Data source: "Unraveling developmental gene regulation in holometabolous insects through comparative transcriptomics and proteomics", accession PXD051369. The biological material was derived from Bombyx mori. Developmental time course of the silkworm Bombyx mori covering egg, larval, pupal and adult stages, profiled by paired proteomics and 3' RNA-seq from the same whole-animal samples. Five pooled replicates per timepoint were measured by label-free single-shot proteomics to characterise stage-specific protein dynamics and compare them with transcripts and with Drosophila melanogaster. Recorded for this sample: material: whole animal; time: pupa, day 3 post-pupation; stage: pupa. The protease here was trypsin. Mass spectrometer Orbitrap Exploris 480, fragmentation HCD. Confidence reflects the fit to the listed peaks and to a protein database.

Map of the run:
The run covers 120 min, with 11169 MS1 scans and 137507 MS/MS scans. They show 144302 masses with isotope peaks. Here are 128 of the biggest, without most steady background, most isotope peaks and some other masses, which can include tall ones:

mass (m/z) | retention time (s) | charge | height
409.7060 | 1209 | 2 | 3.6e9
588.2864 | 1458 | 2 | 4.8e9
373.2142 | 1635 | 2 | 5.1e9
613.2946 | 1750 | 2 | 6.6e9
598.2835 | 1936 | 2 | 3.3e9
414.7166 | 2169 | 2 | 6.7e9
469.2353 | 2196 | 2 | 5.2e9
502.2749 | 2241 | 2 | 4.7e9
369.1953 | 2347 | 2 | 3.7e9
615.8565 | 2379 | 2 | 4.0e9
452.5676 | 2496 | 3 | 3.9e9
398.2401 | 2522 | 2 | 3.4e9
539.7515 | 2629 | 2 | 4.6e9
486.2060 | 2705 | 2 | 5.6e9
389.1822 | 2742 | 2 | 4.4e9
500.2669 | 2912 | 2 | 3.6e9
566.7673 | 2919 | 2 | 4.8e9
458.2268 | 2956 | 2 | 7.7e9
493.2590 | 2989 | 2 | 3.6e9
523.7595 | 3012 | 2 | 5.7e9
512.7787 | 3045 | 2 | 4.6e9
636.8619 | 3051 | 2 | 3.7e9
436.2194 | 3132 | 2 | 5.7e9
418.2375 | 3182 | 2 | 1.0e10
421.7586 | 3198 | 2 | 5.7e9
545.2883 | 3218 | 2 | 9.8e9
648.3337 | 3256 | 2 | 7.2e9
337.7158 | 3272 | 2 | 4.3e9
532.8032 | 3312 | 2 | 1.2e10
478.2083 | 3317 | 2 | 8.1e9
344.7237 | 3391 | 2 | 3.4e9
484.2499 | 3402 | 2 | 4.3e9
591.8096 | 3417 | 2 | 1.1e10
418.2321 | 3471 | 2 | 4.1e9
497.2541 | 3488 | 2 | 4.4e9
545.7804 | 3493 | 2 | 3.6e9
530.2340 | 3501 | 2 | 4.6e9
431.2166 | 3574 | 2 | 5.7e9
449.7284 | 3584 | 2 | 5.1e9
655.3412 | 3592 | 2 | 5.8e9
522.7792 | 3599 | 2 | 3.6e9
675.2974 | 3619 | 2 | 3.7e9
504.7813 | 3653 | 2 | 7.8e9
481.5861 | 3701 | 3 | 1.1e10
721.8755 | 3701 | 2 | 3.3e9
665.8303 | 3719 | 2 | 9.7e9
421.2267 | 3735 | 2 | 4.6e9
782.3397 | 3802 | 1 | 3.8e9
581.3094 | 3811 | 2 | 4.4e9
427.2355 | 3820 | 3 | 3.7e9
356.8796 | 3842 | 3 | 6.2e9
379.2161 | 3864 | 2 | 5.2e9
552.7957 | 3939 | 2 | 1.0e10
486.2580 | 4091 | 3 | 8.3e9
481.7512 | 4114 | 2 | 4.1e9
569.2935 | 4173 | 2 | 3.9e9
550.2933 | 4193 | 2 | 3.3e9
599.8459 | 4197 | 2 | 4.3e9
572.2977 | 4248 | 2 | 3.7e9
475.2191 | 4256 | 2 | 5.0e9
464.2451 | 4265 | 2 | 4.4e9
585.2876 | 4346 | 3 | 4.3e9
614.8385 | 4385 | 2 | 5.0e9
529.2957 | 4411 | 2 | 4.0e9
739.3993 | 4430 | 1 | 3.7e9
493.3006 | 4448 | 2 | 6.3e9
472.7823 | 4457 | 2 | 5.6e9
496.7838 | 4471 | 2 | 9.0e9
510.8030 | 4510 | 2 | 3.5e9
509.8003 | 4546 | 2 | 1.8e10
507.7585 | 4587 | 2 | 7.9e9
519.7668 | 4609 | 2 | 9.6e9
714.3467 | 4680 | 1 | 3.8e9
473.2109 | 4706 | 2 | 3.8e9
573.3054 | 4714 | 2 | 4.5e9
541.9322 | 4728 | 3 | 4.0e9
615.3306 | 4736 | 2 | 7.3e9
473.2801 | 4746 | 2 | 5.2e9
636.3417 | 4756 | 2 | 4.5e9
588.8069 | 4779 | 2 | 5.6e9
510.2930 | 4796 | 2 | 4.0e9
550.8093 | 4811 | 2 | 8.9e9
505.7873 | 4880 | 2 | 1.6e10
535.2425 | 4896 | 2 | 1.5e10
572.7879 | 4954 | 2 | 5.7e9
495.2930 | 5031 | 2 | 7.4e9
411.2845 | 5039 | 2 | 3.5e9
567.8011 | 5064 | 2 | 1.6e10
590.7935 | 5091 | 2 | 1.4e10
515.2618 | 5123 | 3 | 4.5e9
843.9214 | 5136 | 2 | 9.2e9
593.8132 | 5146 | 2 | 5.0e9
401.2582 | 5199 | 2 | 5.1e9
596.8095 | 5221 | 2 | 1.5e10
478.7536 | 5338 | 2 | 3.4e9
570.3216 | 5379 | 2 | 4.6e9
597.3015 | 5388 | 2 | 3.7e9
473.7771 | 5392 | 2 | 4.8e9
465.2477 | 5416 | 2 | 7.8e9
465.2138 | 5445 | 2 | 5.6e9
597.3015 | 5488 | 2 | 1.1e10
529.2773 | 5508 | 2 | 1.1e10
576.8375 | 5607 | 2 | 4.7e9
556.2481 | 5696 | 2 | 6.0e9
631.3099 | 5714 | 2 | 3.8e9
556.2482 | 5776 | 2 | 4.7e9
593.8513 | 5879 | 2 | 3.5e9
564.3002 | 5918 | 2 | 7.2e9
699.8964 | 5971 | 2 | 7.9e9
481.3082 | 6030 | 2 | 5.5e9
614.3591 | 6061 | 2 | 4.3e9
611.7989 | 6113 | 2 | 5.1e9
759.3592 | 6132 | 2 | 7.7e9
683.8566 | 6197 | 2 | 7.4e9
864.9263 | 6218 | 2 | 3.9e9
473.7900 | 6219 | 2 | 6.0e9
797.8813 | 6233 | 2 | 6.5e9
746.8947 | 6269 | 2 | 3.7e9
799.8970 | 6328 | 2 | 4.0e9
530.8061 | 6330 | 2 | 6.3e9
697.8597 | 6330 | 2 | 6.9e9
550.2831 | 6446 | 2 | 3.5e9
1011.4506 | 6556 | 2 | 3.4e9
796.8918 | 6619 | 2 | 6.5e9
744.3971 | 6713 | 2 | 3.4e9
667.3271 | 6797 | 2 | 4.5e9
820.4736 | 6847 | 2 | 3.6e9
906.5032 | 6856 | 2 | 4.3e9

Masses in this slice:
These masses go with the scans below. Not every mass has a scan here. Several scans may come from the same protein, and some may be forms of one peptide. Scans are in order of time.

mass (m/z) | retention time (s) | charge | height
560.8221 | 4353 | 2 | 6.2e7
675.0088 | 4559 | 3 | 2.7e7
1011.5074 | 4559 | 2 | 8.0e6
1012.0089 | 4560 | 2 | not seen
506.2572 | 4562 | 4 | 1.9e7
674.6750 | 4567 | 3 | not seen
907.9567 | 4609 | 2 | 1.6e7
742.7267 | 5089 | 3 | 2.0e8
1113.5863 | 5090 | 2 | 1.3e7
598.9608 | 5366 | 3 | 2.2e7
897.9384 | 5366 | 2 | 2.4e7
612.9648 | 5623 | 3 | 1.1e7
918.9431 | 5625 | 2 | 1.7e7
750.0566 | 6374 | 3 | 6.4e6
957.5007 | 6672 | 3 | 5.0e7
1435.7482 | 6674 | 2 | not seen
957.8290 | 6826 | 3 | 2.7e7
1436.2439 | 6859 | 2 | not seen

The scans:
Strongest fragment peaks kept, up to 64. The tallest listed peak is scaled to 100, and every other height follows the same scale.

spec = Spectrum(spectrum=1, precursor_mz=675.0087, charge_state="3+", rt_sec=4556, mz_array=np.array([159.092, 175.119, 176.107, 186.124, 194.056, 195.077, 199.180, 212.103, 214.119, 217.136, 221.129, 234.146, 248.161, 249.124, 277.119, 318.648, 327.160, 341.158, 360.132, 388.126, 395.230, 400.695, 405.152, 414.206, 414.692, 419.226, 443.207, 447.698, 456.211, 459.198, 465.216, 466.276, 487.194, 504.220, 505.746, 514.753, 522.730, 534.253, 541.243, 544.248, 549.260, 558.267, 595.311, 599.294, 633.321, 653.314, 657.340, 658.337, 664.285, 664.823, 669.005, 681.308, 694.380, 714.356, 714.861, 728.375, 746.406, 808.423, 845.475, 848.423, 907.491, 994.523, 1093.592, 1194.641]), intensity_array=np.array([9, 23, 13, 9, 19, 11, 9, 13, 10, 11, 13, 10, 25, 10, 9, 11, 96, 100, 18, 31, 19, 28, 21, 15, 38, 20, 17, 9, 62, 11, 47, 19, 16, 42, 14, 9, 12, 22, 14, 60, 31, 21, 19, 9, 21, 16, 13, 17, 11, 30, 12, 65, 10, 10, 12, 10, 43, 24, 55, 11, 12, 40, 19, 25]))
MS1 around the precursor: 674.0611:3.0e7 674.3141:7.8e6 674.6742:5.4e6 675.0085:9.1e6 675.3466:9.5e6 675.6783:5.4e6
Explained peaks:
y(2)+ 248.161
y(3)+ 395.230
y(5)+ 595.311
y(6)+ 694.380
y(7)+ 808.423
y(8)+ 907.491
y(9)+ 994.523
y(10)+ 1093.592
y(11)+ 1194.641
b(5)+ 544.248
b(6)+ 681.308
b(6)++ 341.158
b(7)++ 414.692
b(8)++ 465.216
b(9)++ 514.753
b(10)++ 558.267
b(12)++ 664.823
b(13)++ 714.356
b(6)-NH3+ 664.285
b(8)-H2O++ 456.211
b(9)-H2O++ 505.746
b(10)-H2O++ 549.260
a(6)+ 653.314
precursor-NH3+++ 669.005
internal VN-CO 186.124
internal VN 214.119
internal FT-CO 221.129
internal FT 249.124
b(13)++ M+1 714.861
Candidate: ARDSNHFTVSVNVEAFTK selected as M+1
Match confidence: near certain

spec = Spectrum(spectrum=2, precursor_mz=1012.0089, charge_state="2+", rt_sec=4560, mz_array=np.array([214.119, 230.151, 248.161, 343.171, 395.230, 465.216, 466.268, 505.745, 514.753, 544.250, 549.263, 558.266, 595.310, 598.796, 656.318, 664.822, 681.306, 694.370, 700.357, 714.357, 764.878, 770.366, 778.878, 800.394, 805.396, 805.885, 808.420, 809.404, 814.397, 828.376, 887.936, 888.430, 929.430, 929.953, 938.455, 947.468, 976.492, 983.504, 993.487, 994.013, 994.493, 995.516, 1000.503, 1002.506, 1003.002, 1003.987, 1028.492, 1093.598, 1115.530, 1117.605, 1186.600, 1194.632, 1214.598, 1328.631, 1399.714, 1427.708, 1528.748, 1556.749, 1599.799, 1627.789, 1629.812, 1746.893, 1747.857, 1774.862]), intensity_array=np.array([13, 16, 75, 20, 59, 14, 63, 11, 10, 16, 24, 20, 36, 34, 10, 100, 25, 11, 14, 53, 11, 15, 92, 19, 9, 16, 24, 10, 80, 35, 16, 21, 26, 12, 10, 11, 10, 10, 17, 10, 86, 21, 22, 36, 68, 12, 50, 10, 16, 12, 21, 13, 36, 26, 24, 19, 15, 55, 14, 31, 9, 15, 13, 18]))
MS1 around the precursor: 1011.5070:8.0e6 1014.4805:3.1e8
Explained peaks:
y(2)+ 248.161
y(3)+ 395.230
y(4)+ 466.268
y(5)+ 595.310
y(7)+ 808.420
y(10)+ 1093.598
y(11)+ 1194.632
b(3)+ 343.171
b(5)+ 544.250
b(6)+ 681.306
b(7)+ 828.376
b(8)+ 929.430
b(9)+ 1028.492
b(9)++ 514.753
b(10)+ 1115.530
b(10)++ 558.266
b(11)+ 1214.598
b(12)+ 1328.631
b(12)++ 664.822
b(13)+ 1427.708
b(13)++ 714.357
b(14)+ 1556.749
b(14)++ 778.878
b(15)+ 1627.789
b(15)++ 814.397
b(16)+ 1774.862
b(16)++ 887.936
b(17)++ 938.455
y(2)-H2O+ 230.151
b(9)-H2O++ 505.745
b(10)-H2O++ 549.263
b(11)-H2O++ 598.796
b(14)-NH3++ 770.366
b(15)-H2O++ 805.396
b(15)-NH3++ 805.885
a(9)+ 1000.503
a(11)+ 1186.600
a(13)+ 1399.714
a(14)+ 1528.748
a(15)+ 1599.799
precursor-H2O++ 1002.506
precursor-NH3++ 1003.002
internal VN 214.119
Candidate: ARDSNHFTVSVNVEAFTK selected as M+1
Match confidence: near certain

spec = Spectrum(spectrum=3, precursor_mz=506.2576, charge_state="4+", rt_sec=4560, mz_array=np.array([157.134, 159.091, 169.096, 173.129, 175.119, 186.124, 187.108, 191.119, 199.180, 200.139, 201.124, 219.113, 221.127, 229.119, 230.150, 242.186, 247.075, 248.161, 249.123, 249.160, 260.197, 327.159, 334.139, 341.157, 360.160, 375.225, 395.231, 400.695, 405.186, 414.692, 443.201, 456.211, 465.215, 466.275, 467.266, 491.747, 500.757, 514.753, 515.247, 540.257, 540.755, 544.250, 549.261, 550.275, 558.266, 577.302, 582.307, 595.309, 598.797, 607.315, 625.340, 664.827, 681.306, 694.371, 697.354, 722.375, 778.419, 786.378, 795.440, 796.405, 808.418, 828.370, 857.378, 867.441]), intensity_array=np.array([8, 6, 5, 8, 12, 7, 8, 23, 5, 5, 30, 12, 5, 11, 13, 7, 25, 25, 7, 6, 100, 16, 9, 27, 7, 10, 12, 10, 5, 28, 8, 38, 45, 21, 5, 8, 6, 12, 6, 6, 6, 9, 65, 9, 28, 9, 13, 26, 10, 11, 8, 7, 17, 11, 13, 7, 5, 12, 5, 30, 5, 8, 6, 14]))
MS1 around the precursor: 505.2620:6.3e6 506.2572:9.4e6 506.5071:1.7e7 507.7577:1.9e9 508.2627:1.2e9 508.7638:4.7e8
Explained peaks:
y(2)+ 248.161
y(3)+ 395.231
y(4)+ 466.275
y(5)+ 595.309
y(6)+ 694.371
y(7)+ 808.418
b(5)+ 544.250
b(6)+ 681.306
b(6)++ 341.157
b(7)+ 828.370
b(7)++ 414.692
b(8)++ 465.215
b(9)++ 514.753
b(10)++ 558.266
b(12)++ 664.827
y(2)-H2O+ 230.150
y(5)-H2O+ 577.302
b(8)-H2O++ 456.211
b(10)-H2O++ 549.261
b(11)-H2O++ 598.797
internal VS-H2O 169.096
internal TV-CO 173.129
internal VS 187.108
internal AF-CO 191.119
internal TV 201.124
internal AF 219.113
internal FT-CO 221.127
internal VE 229.119
internal FT 249.123
Candidate: ARDSNHFTVSVNVEAFTK
Match confidence: near certain

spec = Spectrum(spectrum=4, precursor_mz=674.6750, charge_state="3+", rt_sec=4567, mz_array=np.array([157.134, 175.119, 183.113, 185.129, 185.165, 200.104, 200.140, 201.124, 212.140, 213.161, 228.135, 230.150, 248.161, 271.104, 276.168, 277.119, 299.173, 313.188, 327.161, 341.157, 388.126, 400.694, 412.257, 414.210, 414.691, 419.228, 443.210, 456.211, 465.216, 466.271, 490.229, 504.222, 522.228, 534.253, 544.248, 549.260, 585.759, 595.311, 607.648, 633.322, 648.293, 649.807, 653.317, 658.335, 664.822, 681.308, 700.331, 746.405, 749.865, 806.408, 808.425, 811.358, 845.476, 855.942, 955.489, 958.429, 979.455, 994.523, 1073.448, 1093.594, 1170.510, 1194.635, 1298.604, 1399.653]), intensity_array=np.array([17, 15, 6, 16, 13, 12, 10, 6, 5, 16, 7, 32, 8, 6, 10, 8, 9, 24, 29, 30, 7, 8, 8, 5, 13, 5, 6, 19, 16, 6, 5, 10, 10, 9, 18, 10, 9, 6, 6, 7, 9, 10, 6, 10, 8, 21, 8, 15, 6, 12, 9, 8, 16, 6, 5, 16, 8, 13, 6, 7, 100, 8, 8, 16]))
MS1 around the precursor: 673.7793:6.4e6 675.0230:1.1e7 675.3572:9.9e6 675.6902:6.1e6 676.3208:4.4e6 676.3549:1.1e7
The same neutral mass as scan 3, at another charge and at about the same time. Recurring here: that scan's b(6)++, b(7)++, b(8)++, b(12)++, y(2)+, y(4)+, y(5)+ and y(7)+.
Explained peaks:
y(2)+ 248.161
y(4)+ 466.271
y(5)+ 595.311
y(7)+ 808.425
y(9)+ 994.523
y(10)+ 1093.594
y(11)+ 1194.635
b(5)+ 544.248
b(6)+ 681.308
b(6)++ 341.157
b(7)++ 414.691
b(8)++ 465.216
b(12)++ 664.822
y(2)-H2O+ 230.150
b(8)-H2O++ 456.211
b(10)-H2O++ 549.260
a(6)+ 653.317
internal VNV 313.188
Candidate: ARDSNHFTVSVNVEAFTK
Match confidence: near certain

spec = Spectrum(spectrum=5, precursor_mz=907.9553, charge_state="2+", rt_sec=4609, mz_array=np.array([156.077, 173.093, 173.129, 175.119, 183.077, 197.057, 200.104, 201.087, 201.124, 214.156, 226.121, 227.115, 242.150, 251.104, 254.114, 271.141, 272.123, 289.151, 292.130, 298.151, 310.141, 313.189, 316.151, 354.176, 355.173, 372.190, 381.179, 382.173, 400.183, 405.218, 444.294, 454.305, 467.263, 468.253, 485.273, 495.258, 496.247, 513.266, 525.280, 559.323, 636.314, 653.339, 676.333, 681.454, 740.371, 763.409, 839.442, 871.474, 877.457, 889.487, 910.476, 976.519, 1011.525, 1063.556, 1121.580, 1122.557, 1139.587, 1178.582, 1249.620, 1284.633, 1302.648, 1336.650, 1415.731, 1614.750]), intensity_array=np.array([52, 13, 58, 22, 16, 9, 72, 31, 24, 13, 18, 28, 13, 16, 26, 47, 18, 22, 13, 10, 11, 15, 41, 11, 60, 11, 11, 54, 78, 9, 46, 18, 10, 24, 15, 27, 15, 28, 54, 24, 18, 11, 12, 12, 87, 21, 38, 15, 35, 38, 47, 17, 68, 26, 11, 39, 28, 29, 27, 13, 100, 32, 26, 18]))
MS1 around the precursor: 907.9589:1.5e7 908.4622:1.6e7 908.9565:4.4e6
Explained peaks:
y(1)+ 156.077
y(2)+ 227.115
y(3)+ 298.151
y(4)+ 355.173
y(5)+ 468.253
y(6)+ 525.280
y(7)+ 653.339
y(8)+ 740.371
y(9)+ 839.442
y(10)+ 910.476
y(11)+ 1011.525
y(12)+ 1139.587
y(13)+ 1302.648
y(14)+ 1415.731
b(2)+ 201.087
b(3)+ 272.123
b(4)+ 400.183
b(5)+ 513.266
b(6)+ 676.333
y(7)-NH3+ 636.314
y(12)-H2O+ 1121.580
y(12)-NH3+ 1122.557
y(13)-H2O+ 1284.633
b(2)-H2O+ 183.077
b(3)-H2O+ 254.114
b(4)-H2O+ 382.173
b(5)-H2O+ 495.258
b(5)-NH3+ 496.247
a(2)+ 173.093
a(4)+ 372.190
a(5)+ 485.273
internal AQ 200.104
internal QI-CO 214.156
internal QI 242.150
internal AAQ 271.141
internal YQ 292.130
internal AQI 313.189
Candidate: EAAQIYQTAVSQGIGAAH
Match confidence: near certain

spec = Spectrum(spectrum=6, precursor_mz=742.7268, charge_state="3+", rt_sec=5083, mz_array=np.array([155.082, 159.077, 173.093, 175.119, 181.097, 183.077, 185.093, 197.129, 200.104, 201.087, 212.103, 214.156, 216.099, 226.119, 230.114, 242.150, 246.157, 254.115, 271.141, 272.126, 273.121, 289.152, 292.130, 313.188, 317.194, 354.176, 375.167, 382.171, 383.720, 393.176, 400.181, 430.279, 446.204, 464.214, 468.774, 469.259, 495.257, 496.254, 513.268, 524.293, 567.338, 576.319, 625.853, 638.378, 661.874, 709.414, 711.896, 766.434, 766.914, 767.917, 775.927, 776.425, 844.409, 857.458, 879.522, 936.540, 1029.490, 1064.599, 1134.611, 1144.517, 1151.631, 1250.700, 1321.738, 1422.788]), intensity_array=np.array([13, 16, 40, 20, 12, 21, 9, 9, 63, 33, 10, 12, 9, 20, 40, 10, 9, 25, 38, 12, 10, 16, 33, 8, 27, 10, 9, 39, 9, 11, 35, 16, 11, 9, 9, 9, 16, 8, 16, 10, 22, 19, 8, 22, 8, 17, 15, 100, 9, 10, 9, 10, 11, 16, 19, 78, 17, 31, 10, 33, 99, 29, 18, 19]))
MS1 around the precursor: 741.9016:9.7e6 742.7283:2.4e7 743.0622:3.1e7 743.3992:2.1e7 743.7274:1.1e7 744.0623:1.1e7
Relative to scan 5, this peptide measures about 411.26 Da heavier. Shared peaks include that scan's b(2)+, b(3)+, b(4)+ and b(5)+. Moved by the same mass: scan 5's y(1)+ to 567.338 (y(5)+ here), y(2)+ to 638.378 (y(6)+ here), y(3)+ to 709.414 (y(7)+ here), y(4)+ to 766.434 (y(8)+ here), y(5)+ to 879.522 (y(9)+ here).
Explained peaks:
y(1)+ 175.119
y(2)+ 246.157
y(3)+ 317.194
y(4)+ 430.279
y(5)+ 567.338
y(6)+ 638.378
y(7)+ 709.414
y(8)+ 766.434
y(8)++ 383.720
y(9)+ 879.522
y(10)+ 936.540
y(10)++ 468.774
y(11)+ 1064.599
y(12)+ 1151.631
y(12)++ 576.319
y(13)+ 1250.700
y(13)++ 625.853
y(14)+ 1321.738
y(15)+ 1422.788
y(15)++ 711.896
y(16)++ 775.927
y(17)++ 857.458
b(2)+ 201.087
b(3)+ 272.126
b(4)+ 400.181
b(5)+ 513.268
y(11)-NH3++ 524.293
y(12)-NH3+ 1134.611
y(16)-H2O++ 766.914
b(2)-H2O+ 183.077
b(3)-H2O+ 254.115
b(4)-H2O+ 382.171
b(5)-H2O+ 495.257
a(2)+ 173.093
internal AQ 200.104
internal QT-H2O 212.103
internal QI-CO 214.156
internal SQ 216.099
internal QT 230.114
internal QI 242.150
internal AAQ 271.141
internal SQG 273.121
internal YQ 292.130
internal AQI 313.188
internal YQT-H2O 375.167
internal YQT 393.176
internal YQTA 464.214
y(16)++ M+1 776.425
Candidate: EAAQIYQTAVSQGIGAAHIAAR
Match confidence: near certain

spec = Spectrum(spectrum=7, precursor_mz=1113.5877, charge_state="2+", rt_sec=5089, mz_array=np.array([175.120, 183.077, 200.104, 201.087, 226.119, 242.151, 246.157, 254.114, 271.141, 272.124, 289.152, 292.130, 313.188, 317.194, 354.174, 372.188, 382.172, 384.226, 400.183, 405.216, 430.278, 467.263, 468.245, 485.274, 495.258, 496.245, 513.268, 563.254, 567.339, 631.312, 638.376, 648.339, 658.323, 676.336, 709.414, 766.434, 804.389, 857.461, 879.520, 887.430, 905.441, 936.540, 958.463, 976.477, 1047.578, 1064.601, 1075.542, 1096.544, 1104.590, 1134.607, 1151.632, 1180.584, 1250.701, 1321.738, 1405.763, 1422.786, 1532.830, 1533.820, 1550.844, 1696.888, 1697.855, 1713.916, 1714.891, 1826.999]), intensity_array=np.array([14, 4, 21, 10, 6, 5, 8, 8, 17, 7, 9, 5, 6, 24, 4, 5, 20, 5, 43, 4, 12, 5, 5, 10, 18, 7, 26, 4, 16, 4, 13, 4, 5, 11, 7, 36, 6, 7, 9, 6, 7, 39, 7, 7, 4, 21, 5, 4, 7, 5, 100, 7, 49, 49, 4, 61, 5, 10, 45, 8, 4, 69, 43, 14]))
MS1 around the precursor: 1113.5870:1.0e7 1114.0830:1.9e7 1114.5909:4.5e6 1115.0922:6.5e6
Same neutral mass as scan 6, at another charge and at about the same time. Recurring here: scan 6's y(9)+, y(10)+, y(11)+, y(12)+, y(13)+, y(14)+, y(15)+ and y(17)++.
Explained peaks:
y(1)+ 175.120
y(2)+ 246.157
y(3)+ 317.194
y(4)+ 430.278
y(5)+ 567.339
y(6)+ 638.376
y(7)+ 709.414
y(8)+ 766.434
y(9)+ 879.520
y(10)+ 936.540
y(11)+ 1064.601
y(12)+ 1151.632
y(13)+ 1250.701
y(14)+ 1321.738
y(15)+ 1422.786
y(16)+ 1550.844
y(17)+ 1713.916
y(17)++ 857.461
y(18)+ 1826.999
b(2)+ 201.087
b(3)+ 272.124
b(4)+ 400.183
b(5)+ 513.268
b(6)+ 676.336
b(7)+ 804.389
b(8)+ 905.441
b(9)+ 976.477
b(10)+ 1075.542
y(11)-NH3+ 1047.578
y(12)-NH3+ 1134.607
y(15)-NH3+ 1405.763
y(16)-H2O+ 1532.830
y(16)-NH3+ 1533.820
y(17)-NH3+ 1696.888
b(2)-H2O+ 183.077
b(3)-H2O+ 254.114
b(4)-H2O+ 382.172
b(5)-H2O+ 495.258
b(5)-NH3+ 496.245
b(6)-H2O+ 658.323
b(8)-H2O+ 887.430
b(9)-H2O+ 958.463
a(4)+ 372.188
a(5)+ 485.274
a(6)+ 648.339
precursor-H2O++ 1104.590
internal AQ 200.104
internal QI 242.151
internal AAQ 271.141
internal YQ 292.130
internal AQI 313.188
internal AAQI 384.226
internal QIY 405.216
Candidate: EAAQIYQTAVSQGIGAAHIAAR
Match confidence: near certain

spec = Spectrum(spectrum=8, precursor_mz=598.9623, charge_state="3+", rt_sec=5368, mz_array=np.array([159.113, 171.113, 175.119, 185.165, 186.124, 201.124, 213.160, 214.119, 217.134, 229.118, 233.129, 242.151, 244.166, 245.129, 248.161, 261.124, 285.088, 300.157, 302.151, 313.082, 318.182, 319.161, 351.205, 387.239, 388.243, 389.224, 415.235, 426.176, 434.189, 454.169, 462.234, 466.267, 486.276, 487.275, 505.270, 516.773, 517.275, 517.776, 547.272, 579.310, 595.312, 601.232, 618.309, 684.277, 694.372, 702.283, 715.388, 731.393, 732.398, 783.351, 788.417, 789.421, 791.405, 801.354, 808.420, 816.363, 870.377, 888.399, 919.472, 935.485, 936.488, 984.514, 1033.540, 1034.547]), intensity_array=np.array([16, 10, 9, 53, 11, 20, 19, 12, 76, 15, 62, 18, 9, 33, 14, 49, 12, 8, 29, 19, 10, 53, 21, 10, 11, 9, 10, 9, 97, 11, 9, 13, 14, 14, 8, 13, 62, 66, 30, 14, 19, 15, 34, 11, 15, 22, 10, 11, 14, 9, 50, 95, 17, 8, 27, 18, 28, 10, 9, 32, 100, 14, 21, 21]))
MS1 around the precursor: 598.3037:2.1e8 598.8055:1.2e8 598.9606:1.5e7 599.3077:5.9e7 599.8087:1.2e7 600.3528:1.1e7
Compared with scan 3, this peptide measures about 227.14 Da lighter. The peaks in common include that scan's y(2)+, y(4)+, y(5)+, y(6)+ and y(7)+. Shifted by that mass: scan 3's b(6)+ to 454.169 (b(4)+ here), b(7)+ to 601.232 (b(5)+ here).
Explained peaks:
y(2)+ 248.161
y(4)+ 466.267
y(5)+ 595.312
y(6)+ 694.372
y(7)+ 808.420
b(4)+ 454.169
b(5)+ 601.232
b(6)+ 702.283
b(7)+ 801.354
b(8)+ 888.399
y(7)-NH3+ 791.405
b(6)-H2O+ 684.277
b(7)-H2O+ 783.351
b(8)-H2O+ 870.377
b(15)-NH3++ 816.363
a(4)+ 426.176
Candidate: DSNHFTVSVNVEAFTK
Match confidence: very likely

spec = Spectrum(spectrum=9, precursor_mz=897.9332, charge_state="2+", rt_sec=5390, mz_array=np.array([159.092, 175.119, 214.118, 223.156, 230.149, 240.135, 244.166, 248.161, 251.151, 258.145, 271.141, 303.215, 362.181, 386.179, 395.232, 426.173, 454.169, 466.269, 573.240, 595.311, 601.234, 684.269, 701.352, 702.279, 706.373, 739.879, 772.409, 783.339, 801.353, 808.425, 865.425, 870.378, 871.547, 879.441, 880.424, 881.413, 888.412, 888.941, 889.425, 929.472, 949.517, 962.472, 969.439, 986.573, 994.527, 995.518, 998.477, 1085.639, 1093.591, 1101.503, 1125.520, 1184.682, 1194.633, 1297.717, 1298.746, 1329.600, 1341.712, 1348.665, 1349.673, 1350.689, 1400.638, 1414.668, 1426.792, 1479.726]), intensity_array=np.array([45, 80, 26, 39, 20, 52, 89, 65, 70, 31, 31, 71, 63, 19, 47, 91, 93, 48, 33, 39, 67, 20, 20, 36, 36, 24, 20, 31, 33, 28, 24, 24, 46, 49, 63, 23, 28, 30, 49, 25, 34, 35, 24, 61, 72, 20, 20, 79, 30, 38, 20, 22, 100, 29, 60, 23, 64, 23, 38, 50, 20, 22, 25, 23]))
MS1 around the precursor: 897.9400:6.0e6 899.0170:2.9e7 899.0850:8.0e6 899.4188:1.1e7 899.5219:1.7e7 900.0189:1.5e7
Same neutral mass as scan 8, at another charge and at about the same time. The peaks in common include that scan's b(4)+, b(5)+, b(6)+, b(7)+, y(2)+, y(4)+, y(5)+ and y(7)+.
Explained peaks:
y(2)+ 248.161
y(3)+ 395.232
y(4)+ 466.269
y(5)+ 595.311
y(7)+ 808.425
y(9)+ 994.527
y(10)+ 1093.591
y(11)+ 1194.633
y(12)+ 1341.712
y(13)++ 739.879
b(4)+ 454.169
b(5)+ 601.234
b(6)+ 702.279
b(7)+ 801.353
b(10)+ 1101.503
b(12)+ 1329.600
b(13)+ 1400.638
y(2)-H2O+ 230.149
b(6)-H2O+ 684.269
b(7)-H2O+ 783.339
b(8)-H2O+ 870.378
b(9)-H2O+ 969.439
a(4)+ 426.173
a(5)+ 573.240
precursor-H2O++ 888.941
precursor-NH3++ 889.425
Candidate: DSNHFTVSVNVEAFTK
Match confidence: very likely

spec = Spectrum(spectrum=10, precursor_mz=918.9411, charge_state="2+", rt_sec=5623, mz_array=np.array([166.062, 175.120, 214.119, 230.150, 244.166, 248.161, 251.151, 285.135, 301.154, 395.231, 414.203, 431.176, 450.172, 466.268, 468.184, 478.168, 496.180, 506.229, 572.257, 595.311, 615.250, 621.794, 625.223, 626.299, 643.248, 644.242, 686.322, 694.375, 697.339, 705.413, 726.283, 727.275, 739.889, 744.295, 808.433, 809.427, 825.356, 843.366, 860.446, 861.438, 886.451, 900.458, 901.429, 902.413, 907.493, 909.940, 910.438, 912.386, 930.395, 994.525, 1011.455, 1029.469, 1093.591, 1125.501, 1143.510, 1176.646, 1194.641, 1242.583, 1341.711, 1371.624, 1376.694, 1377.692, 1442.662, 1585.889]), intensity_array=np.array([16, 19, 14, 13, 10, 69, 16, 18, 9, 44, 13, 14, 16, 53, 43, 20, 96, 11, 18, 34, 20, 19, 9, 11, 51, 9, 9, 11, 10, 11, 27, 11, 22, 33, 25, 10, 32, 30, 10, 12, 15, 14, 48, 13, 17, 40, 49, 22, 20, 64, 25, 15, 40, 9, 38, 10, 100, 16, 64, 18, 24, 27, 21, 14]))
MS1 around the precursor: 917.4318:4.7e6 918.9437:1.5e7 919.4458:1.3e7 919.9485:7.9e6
Explained peaks: none made
Candidate: no reliable match

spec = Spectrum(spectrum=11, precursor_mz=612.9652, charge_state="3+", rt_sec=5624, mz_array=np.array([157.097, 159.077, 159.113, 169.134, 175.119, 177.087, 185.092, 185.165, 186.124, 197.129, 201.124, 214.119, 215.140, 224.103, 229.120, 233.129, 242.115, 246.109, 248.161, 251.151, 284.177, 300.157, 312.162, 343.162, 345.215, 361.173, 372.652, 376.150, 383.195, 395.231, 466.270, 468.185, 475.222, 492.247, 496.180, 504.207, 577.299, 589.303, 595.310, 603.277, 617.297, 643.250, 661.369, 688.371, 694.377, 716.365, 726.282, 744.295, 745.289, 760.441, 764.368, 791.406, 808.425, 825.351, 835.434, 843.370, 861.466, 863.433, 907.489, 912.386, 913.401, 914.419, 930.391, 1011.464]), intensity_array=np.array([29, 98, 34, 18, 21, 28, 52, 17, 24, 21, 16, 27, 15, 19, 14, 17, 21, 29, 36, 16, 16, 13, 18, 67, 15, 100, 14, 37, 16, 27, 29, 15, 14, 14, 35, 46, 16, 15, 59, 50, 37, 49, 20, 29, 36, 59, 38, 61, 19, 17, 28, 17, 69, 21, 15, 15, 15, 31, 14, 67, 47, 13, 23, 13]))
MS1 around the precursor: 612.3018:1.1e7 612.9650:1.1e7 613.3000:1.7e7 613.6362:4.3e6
Compared with scan 8, the neutral mass is about 42.01 Da heavier. The peaks in common include scan 8's y(2)+, y(4)+, y(5)+, y(6)+ and y(7)+. Moved by the same mass: scan 8's b(4)+ to 496.180, b(5)+ to 643.250, b(6)+ to 744.295, b(7)+ to 843.370, b(8)+ to 930.391.
Explained peaks:
y(2)+ 248.161
y(3)+ 395.231
y(4)+ 466.270
y(5)+ 595.310
y(6)+ 694.377
y(7)+ 808.425
y(8)+ 907.489
b(4)+ 496.180
b(5)+ 643.250
b(6)+ 744.295
b(6)++ 372.652
b(7)+ 843.370
b(8)+ 930.391
y(5)-H2O+ 577.299
y(7)-NH3+ 791.406
y(11)-NH3++ 589.303
b(6)-H2O+ 726.282
b(7)-H2O+ 825.351
b(8)-H2O+ 912.386
b(9)-H2O+ 1011.464
a(4)+ 468.185
internal VEA 300.157
internal NVE 343.162
Candidate: [Acetyl]-DSNHFTVSVNVEAFTK
Match confidence: toss-up

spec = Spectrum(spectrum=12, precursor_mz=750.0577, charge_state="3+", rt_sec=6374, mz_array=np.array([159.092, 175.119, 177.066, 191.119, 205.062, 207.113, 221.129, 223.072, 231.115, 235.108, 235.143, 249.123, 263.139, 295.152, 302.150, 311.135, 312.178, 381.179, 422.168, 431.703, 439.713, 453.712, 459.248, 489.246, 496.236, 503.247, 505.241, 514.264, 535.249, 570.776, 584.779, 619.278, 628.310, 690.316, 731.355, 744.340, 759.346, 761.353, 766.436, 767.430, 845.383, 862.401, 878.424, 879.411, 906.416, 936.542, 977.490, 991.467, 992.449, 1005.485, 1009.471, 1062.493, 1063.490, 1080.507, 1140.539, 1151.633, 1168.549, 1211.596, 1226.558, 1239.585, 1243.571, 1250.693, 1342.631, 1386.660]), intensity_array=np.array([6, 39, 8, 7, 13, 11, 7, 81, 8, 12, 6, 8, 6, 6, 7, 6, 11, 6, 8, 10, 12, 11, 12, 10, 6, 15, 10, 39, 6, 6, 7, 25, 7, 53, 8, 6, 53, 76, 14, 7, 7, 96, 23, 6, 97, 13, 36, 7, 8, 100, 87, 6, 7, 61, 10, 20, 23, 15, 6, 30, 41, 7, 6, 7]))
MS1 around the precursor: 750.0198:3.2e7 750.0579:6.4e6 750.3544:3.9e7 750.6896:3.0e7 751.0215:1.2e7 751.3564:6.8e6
Explained peaks:
y(1)+ 175.119
y(8)+ 766.436
y(10)+ 936.542
y(12)+ 1151.633
y(13)+ 1250.693
b(2)+ 223.072
b(4)+ 422.168
b(5)+ 535.249
b(2)-H2O+ 205.062
b(10)-NH3+ 1080.507
Candidate: EAAQIYQTAVSQGIGAAHIAAR and a sodium ion in place of a proton (+21.982 Da), position not fixed by the fragments
Match confidence: toss-up

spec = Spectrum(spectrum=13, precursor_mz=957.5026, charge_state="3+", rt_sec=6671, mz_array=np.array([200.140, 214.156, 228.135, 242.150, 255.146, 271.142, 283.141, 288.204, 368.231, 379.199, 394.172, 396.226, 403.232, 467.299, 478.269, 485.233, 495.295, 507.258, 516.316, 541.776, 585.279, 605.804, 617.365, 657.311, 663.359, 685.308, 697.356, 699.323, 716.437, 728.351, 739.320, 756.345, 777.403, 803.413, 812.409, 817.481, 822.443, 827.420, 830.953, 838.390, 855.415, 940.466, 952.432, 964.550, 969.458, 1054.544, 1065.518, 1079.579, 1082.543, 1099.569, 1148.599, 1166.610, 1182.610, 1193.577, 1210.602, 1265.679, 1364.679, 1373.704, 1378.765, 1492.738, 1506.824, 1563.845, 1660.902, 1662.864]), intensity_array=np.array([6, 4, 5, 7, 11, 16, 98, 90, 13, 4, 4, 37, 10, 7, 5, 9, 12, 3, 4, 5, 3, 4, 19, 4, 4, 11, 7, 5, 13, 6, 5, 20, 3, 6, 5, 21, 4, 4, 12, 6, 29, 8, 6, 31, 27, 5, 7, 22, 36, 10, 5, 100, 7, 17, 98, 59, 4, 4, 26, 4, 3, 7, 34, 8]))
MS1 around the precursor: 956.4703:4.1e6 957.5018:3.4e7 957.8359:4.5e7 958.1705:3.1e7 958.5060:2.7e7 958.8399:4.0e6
Explained peaks:
y(2)+ 288.204
y(3)+ 403.232
y(4)+ 516.316
y(5)+ 617.365
y(6)+ 716.437
y(7)+ 817.481
y(8)+ 964.550
y(9)+ 1079.579
y(10)+ 1166.610
y(11)+ 1265.679
y(12)+ 1378.765
y(13)+ 1506.824
y(14)+ 1563.845
y(15)+ 1660.902
y(15)++ 830.953
b(3)+ 271.142
b(6)+ 685.308
b(7)+ 756.345
b(8)+ 855.415
b(9)+ 969.458
b(9)++ 485.233
b(10)+ 1082.543
b(10)++ 541.776
b(11)+ 1210.602
b(11)++ 605.804
b(13)+ 1364.679
b(14)+ 1492.738
b(15)++ 803.413
y(10)-H2O+ 1148.599
y(15)-NH3++ 822.443
b(7)-NH3+ 739.320
b(8)-NH3+ 838.390
b(9)-NH3+ 952.432
b(10)-NH3+ 1065.518
b(11)-NH3+ 1193.577
a(6)+ 657.311
a(7)+ 728.351
a(8)+ 827.420
a(10)+ 1054.544
a(11)+ 1182.610
internal NL-CO 200.140
internal LQ-CO 214.156
internal NL 228.135
internal LQ 242.150
internal QPG 283.141
internal LQPG 396.226
internal PGQLV 495.295
Candidate: NGVYNHAVNLQPGQLVSDFTVTIDIR
Match confidence: near certain

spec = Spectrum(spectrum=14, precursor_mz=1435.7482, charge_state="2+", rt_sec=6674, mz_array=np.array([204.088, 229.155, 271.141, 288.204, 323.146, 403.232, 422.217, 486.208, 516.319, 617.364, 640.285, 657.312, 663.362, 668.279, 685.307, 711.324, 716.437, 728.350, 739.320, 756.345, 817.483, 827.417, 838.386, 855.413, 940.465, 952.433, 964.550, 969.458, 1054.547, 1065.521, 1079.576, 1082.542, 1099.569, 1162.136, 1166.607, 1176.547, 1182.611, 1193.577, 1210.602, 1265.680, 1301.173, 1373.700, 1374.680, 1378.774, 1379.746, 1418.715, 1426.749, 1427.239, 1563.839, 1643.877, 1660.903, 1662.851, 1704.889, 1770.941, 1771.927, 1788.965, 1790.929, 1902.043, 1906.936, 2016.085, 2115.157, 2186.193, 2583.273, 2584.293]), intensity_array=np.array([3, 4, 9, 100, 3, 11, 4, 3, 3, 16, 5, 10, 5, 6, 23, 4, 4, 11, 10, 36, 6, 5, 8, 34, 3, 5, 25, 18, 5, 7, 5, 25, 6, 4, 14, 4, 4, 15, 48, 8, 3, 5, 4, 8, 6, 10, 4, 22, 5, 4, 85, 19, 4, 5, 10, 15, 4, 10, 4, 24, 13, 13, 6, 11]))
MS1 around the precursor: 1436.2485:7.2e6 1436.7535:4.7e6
The same neutral mass as scan 13, at another charge and at about the same time. Shared peaks include scan 13's y(7)+, y(8)+, y(9)+, y(10)+, y(11)+, y(12)+, y(14)+ and y(15)+.
Explained peaks:
y(2)+ 288.204
y(3)+ 403.232
y(4)+ 516.319
y(5)+ 617.364
y(6)+ 716.437
y(7)+ 817.483
y(8)+ 964.550
y(9)+ 1079.576
y(10)+ 1166.607
y(11)+ 1265.680
y(12)+ 1378.774
y(14)+ 1563.839
y(15)+ 1660.903
y(16)+ 1788.965
y(17)+ 1902.043
y(18)+ 2016.085
y(19)+ 2115.157
y(20)+ 2186.193
y(21)++ 1162.136
b(3)+ 271.141
b(6)+ 685.307
b(7)+ 756.345
b(8)+ 855.413
b(9)+ 969.458
b(10)+ 1082.542
b(11)+ 1210.602
b(16)+ 1704.889
b(18)+ 1906.936
b(24)+ 2583.273
y(15)-NH3+ 1643.877
y(16)-H2O+ 1770.941
y(16)-NH3+ 1771.927
b(6)-NH3+ 668.279
b(7)-NH3+ 739.320
b(8)-NH3+ 838.386
b(9)-NH3+ 952.433
b(10)-NH3+ 1065.521
b(11)-NH3+ 1193.577
a(6)+ 657.312
a(7)+ 728.350
a(8)+ 827.417
a(10)+ 1054.547
a(11)+ 1182.611
precursor-H2O++ 1426.749
precursor-NH3++ 1427.239
internal NHA 323.146
internal NHAV 422.217
internal YNHA 486.208
b(24)+ M+1 2584.293
Candidate: NGVYNHAVNLQPGQLVSDFTVTIDIR
Match confidence: near certain

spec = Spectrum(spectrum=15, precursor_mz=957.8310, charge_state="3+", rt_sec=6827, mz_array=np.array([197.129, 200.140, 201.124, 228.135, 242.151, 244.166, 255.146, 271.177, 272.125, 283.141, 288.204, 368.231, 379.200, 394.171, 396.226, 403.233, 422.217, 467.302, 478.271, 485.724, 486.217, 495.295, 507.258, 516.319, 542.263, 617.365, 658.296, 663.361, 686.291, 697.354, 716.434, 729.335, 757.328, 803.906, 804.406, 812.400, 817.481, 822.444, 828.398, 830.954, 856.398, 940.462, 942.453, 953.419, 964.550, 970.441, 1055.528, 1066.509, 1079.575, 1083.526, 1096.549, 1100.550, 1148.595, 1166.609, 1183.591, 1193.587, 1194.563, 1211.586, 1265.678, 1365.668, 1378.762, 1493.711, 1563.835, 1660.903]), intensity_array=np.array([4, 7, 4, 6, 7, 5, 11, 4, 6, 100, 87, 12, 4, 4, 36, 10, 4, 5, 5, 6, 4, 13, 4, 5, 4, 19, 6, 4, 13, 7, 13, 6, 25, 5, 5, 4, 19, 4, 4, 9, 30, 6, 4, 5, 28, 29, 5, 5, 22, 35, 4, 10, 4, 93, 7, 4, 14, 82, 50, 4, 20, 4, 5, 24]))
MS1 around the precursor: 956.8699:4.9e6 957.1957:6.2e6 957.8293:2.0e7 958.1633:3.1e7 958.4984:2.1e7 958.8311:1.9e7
Compared with scan 13, this peptide measures about 0.99 Da heavier. Recurring here: that scan's y(8)+, y(9)+, y(10)+, y(11)+, y(12)+, y(14)+, y(15)+ and y(15)++. Shifted by that mass: that scan's b(3)+ to 272.125, b(6)+ to 686.291, b(7)+ to 757.328, b(8)+ to 856.398, b(9)+ to 970.441.
Explained peaks:
y(2)+ 288.204
y(3)+ 403.233
y(4)+ 516.319
y(5)+ 617.365
y(6)+ 716.434
y(7)+ 817.481
y(8)+ 964.550
y(9)+ 1079.575
y(10)+ 1166.609
y(11)+ 1265.678
y(12)+ 1378.762
y(14)+ 1563.835
y(15)+ 1660.903
y(15)++ 830.954
b(3)+ 272.125
b(6)+ 686.291
b(7)+ 757.328
b(8)+ 856.398
b(9)+ 970.441
b(9)++ 485.724
b(10)+ 1083.526
b(10)++ 542.263
b(11)+ 1211.586
b(13)+ 1365.668
b(14)+ 1493.711
b(15)++ 803.906
y(2)-NH3+ 271.177
y(10)-H2O+ 1148.595
y(15)-NH3++ 822.444
b(9)-NH3+ 953.419
b(10)-NH3+ 1066.509
b(11)-NH3+ 1194.563
a(6)+ 658.296
a(7)+ 729.335
a(8)+ 828.398
a(10)+ 1055.528
a(11)+ 1183.591
internal NL-CO 200.140
internal TV 201.124
internal NL 228.135
internal LQ 242.151
internal QPG 283.141
internal LQPG 396.226
internal NHAV 422.217
internal PGQLV 495.295
b(15)++ M+1 804.406
Candidate: N[Deamidated]GVYNHAVNLQPGQLVSDFTVTIDIR
Match confidence: very likely

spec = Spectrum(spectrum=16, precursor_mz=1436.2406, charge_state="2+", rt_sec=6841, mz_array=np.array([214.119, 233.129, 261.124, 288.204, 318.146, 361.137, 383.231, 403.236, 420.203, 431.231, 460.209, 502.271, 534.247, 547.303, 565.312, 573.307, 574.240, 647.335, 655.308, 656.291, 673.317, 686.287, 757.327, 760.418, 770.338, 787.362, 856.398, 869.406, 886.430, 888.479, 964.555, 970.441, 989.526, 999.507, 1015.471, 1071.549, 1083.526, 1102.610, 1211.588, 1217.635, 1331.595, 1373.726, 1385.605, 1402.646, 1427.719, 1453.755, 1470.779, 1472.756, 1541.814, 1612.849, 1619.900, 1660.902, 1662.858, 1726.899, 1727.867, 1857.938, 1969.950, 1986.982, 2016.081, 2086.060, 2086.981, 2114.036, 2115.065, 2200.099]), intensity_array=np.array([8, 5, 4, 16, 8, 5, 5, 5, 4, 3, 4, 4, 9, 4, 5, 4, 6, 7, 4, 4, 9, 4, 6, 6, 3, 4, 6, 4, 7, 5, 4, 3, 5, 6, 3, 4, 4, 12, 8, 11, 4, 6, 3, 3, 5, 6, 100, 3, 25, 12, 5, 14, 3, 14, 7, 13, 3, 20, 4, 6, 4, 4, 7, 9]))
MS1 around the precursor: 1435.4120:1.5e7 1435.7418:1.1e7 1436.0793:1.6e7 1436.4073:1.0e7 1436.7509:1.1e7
The same neutral mass as scan 15, in a different charge state and at about the same time. The peaks in common include scan 15's b(8)+, b(9)+, b(10)+, b(11)+, y(2)+, y(3)+, y(8)+ and y(15)+.
Explained peaks:
y(2)+ 288.204
y(3)+ 403.236
y(8)+ 964.555
y(15)+ 1660.902
y(18)+ 2016.081
b(6)+ 686.287
b(7)+ 757.327
b(8)+ 856.398
b(9)+ 970.441
b(10)+ 1083.526
b(11)+ 1211.588
precursor-NH3++ 1427.719
Candidate: N[Deamidated]GVYNHAVNLQPGQLVSDFTVTIDIR
Match confidence: likely
Runners-up: NGVYN[Deamidated]HAVNLQPGQLVSDFTVTIDIR, long shot
The doubt is over which residue is modified.

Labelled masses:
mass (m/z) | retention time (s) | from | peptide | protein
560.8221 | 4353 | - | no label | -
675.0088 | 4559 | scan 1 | ARDSNHFTVSVNVEAFTK selected as M+1 | Inter-alpha-trypsin inhibitor heavy chain H4-like (A0A8R2HM57)
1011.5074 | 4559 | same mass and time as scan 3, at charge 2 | ARDSNHFTVSVNVEAFTK | Inter-alpha-trypsin inhibitor heavy chain H4-like (A0A8R2HM57)
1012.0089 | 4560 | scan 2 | ARDSNHFTVSVNVEAFTK selected as M+1 | Inter-alpha-trypsin inhibitor heavy chain H4-like (A0A8R2HM57)
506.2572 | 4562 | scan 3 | ARDSNHFTVSVNVEAFTK | Inter-alpha-trypsin inhibitor heavy chain H4-like (A0A8R2HM57)
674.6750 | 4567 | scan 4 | ARDSNHFTVSVNVEAFTK | Inter-alpha-trypsin inhibitor heavy chain H4-like (A0A8R2HM57)
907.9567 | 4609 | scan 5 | EAAQIYQTAVSQGIGAAH | Inter-alpha-trypsin inhibitor heavy chain H4-like (A0A8R2HM57)
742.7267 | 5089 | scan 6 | EAAQIYQTAVSQGIGAAHIAAR | Inter-alpha-trypsin inhibitor heavy chain H4-like (A0A8R2HM57)
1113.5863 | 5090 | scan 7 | EAAQIYQTAVSQGIGAAHIAAR | Inter-alpha-trypsin inhibitor heavy chain H4-like (A0A8R2HM57)
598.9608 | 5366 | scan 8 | DSNHFTVSVNVEAFTK | Inter-alpha-trypsin inhibitor heavy chain H4-like (A0A8R2HM57)
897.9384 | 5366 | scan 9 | DSNHFTVSVNVEAFTK | Inter-alpha-trypsin inhibitor heavy chain H4-like (A0A8R2HM57)
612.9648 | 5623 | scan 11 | [Acetyl]-DSNHFTVSVNVEAFTK (uncertain) | Inter-alpha-trypsin inhibitor heavy chain H4-like (A0A8R2HM57), if the peptide is right
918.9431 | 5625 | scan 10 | no label | -
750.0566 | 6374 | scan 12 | EAAQIYQTAVSQGIGAAHIAAR, carrying a sodium ion in place of a proton (+21.982 Da) at an undetermined site (only a guess) | Inter-alpha-trypsin inhibitor heavy chain H4-like (A0A8R2HM57), if the peptide is right
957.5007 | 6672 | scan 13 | NGVYNHAVNLQPGQLVSDFTVTIDIR | Inter-alpha-trypsin inhibitor heavy chain H4-like (A0A8R2HM57)
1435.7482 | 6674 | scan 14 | NGVYNHAVNLQPGQLVSDFTVTIDIR | Inter-alpha-trypsin inhibitor heavy chain H4-like (A0A8R2HM57)
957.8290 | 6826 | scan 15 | N[Deamidated]GVYNHAVNLQPGQLVSDFTVTIDIR | Inter-alpha-trypsin inhibitor heavy chain H4-like (A0A8R2HM57)
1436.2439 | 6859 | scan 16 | N[Deamidated]GVYNHAVNLQPGQLVSDFTVTIDIR (site uncertain) | Inter-alpha-trypsin inhibitor heavy chain H4-like (A0A8R2HM57)

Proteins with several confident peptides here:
- Scans 1, 2, 3, 4, 5, 6, 7, 8, 9, 13, 14, 15 and 16: 5 peptides of Inter-alpha-trypsin inhibitor heavy chain H4-like (A0A8R2HM57). These scans cover residues 125-164 and 179-204 of its 898 residues. Scans 11 and 12 may belong here too.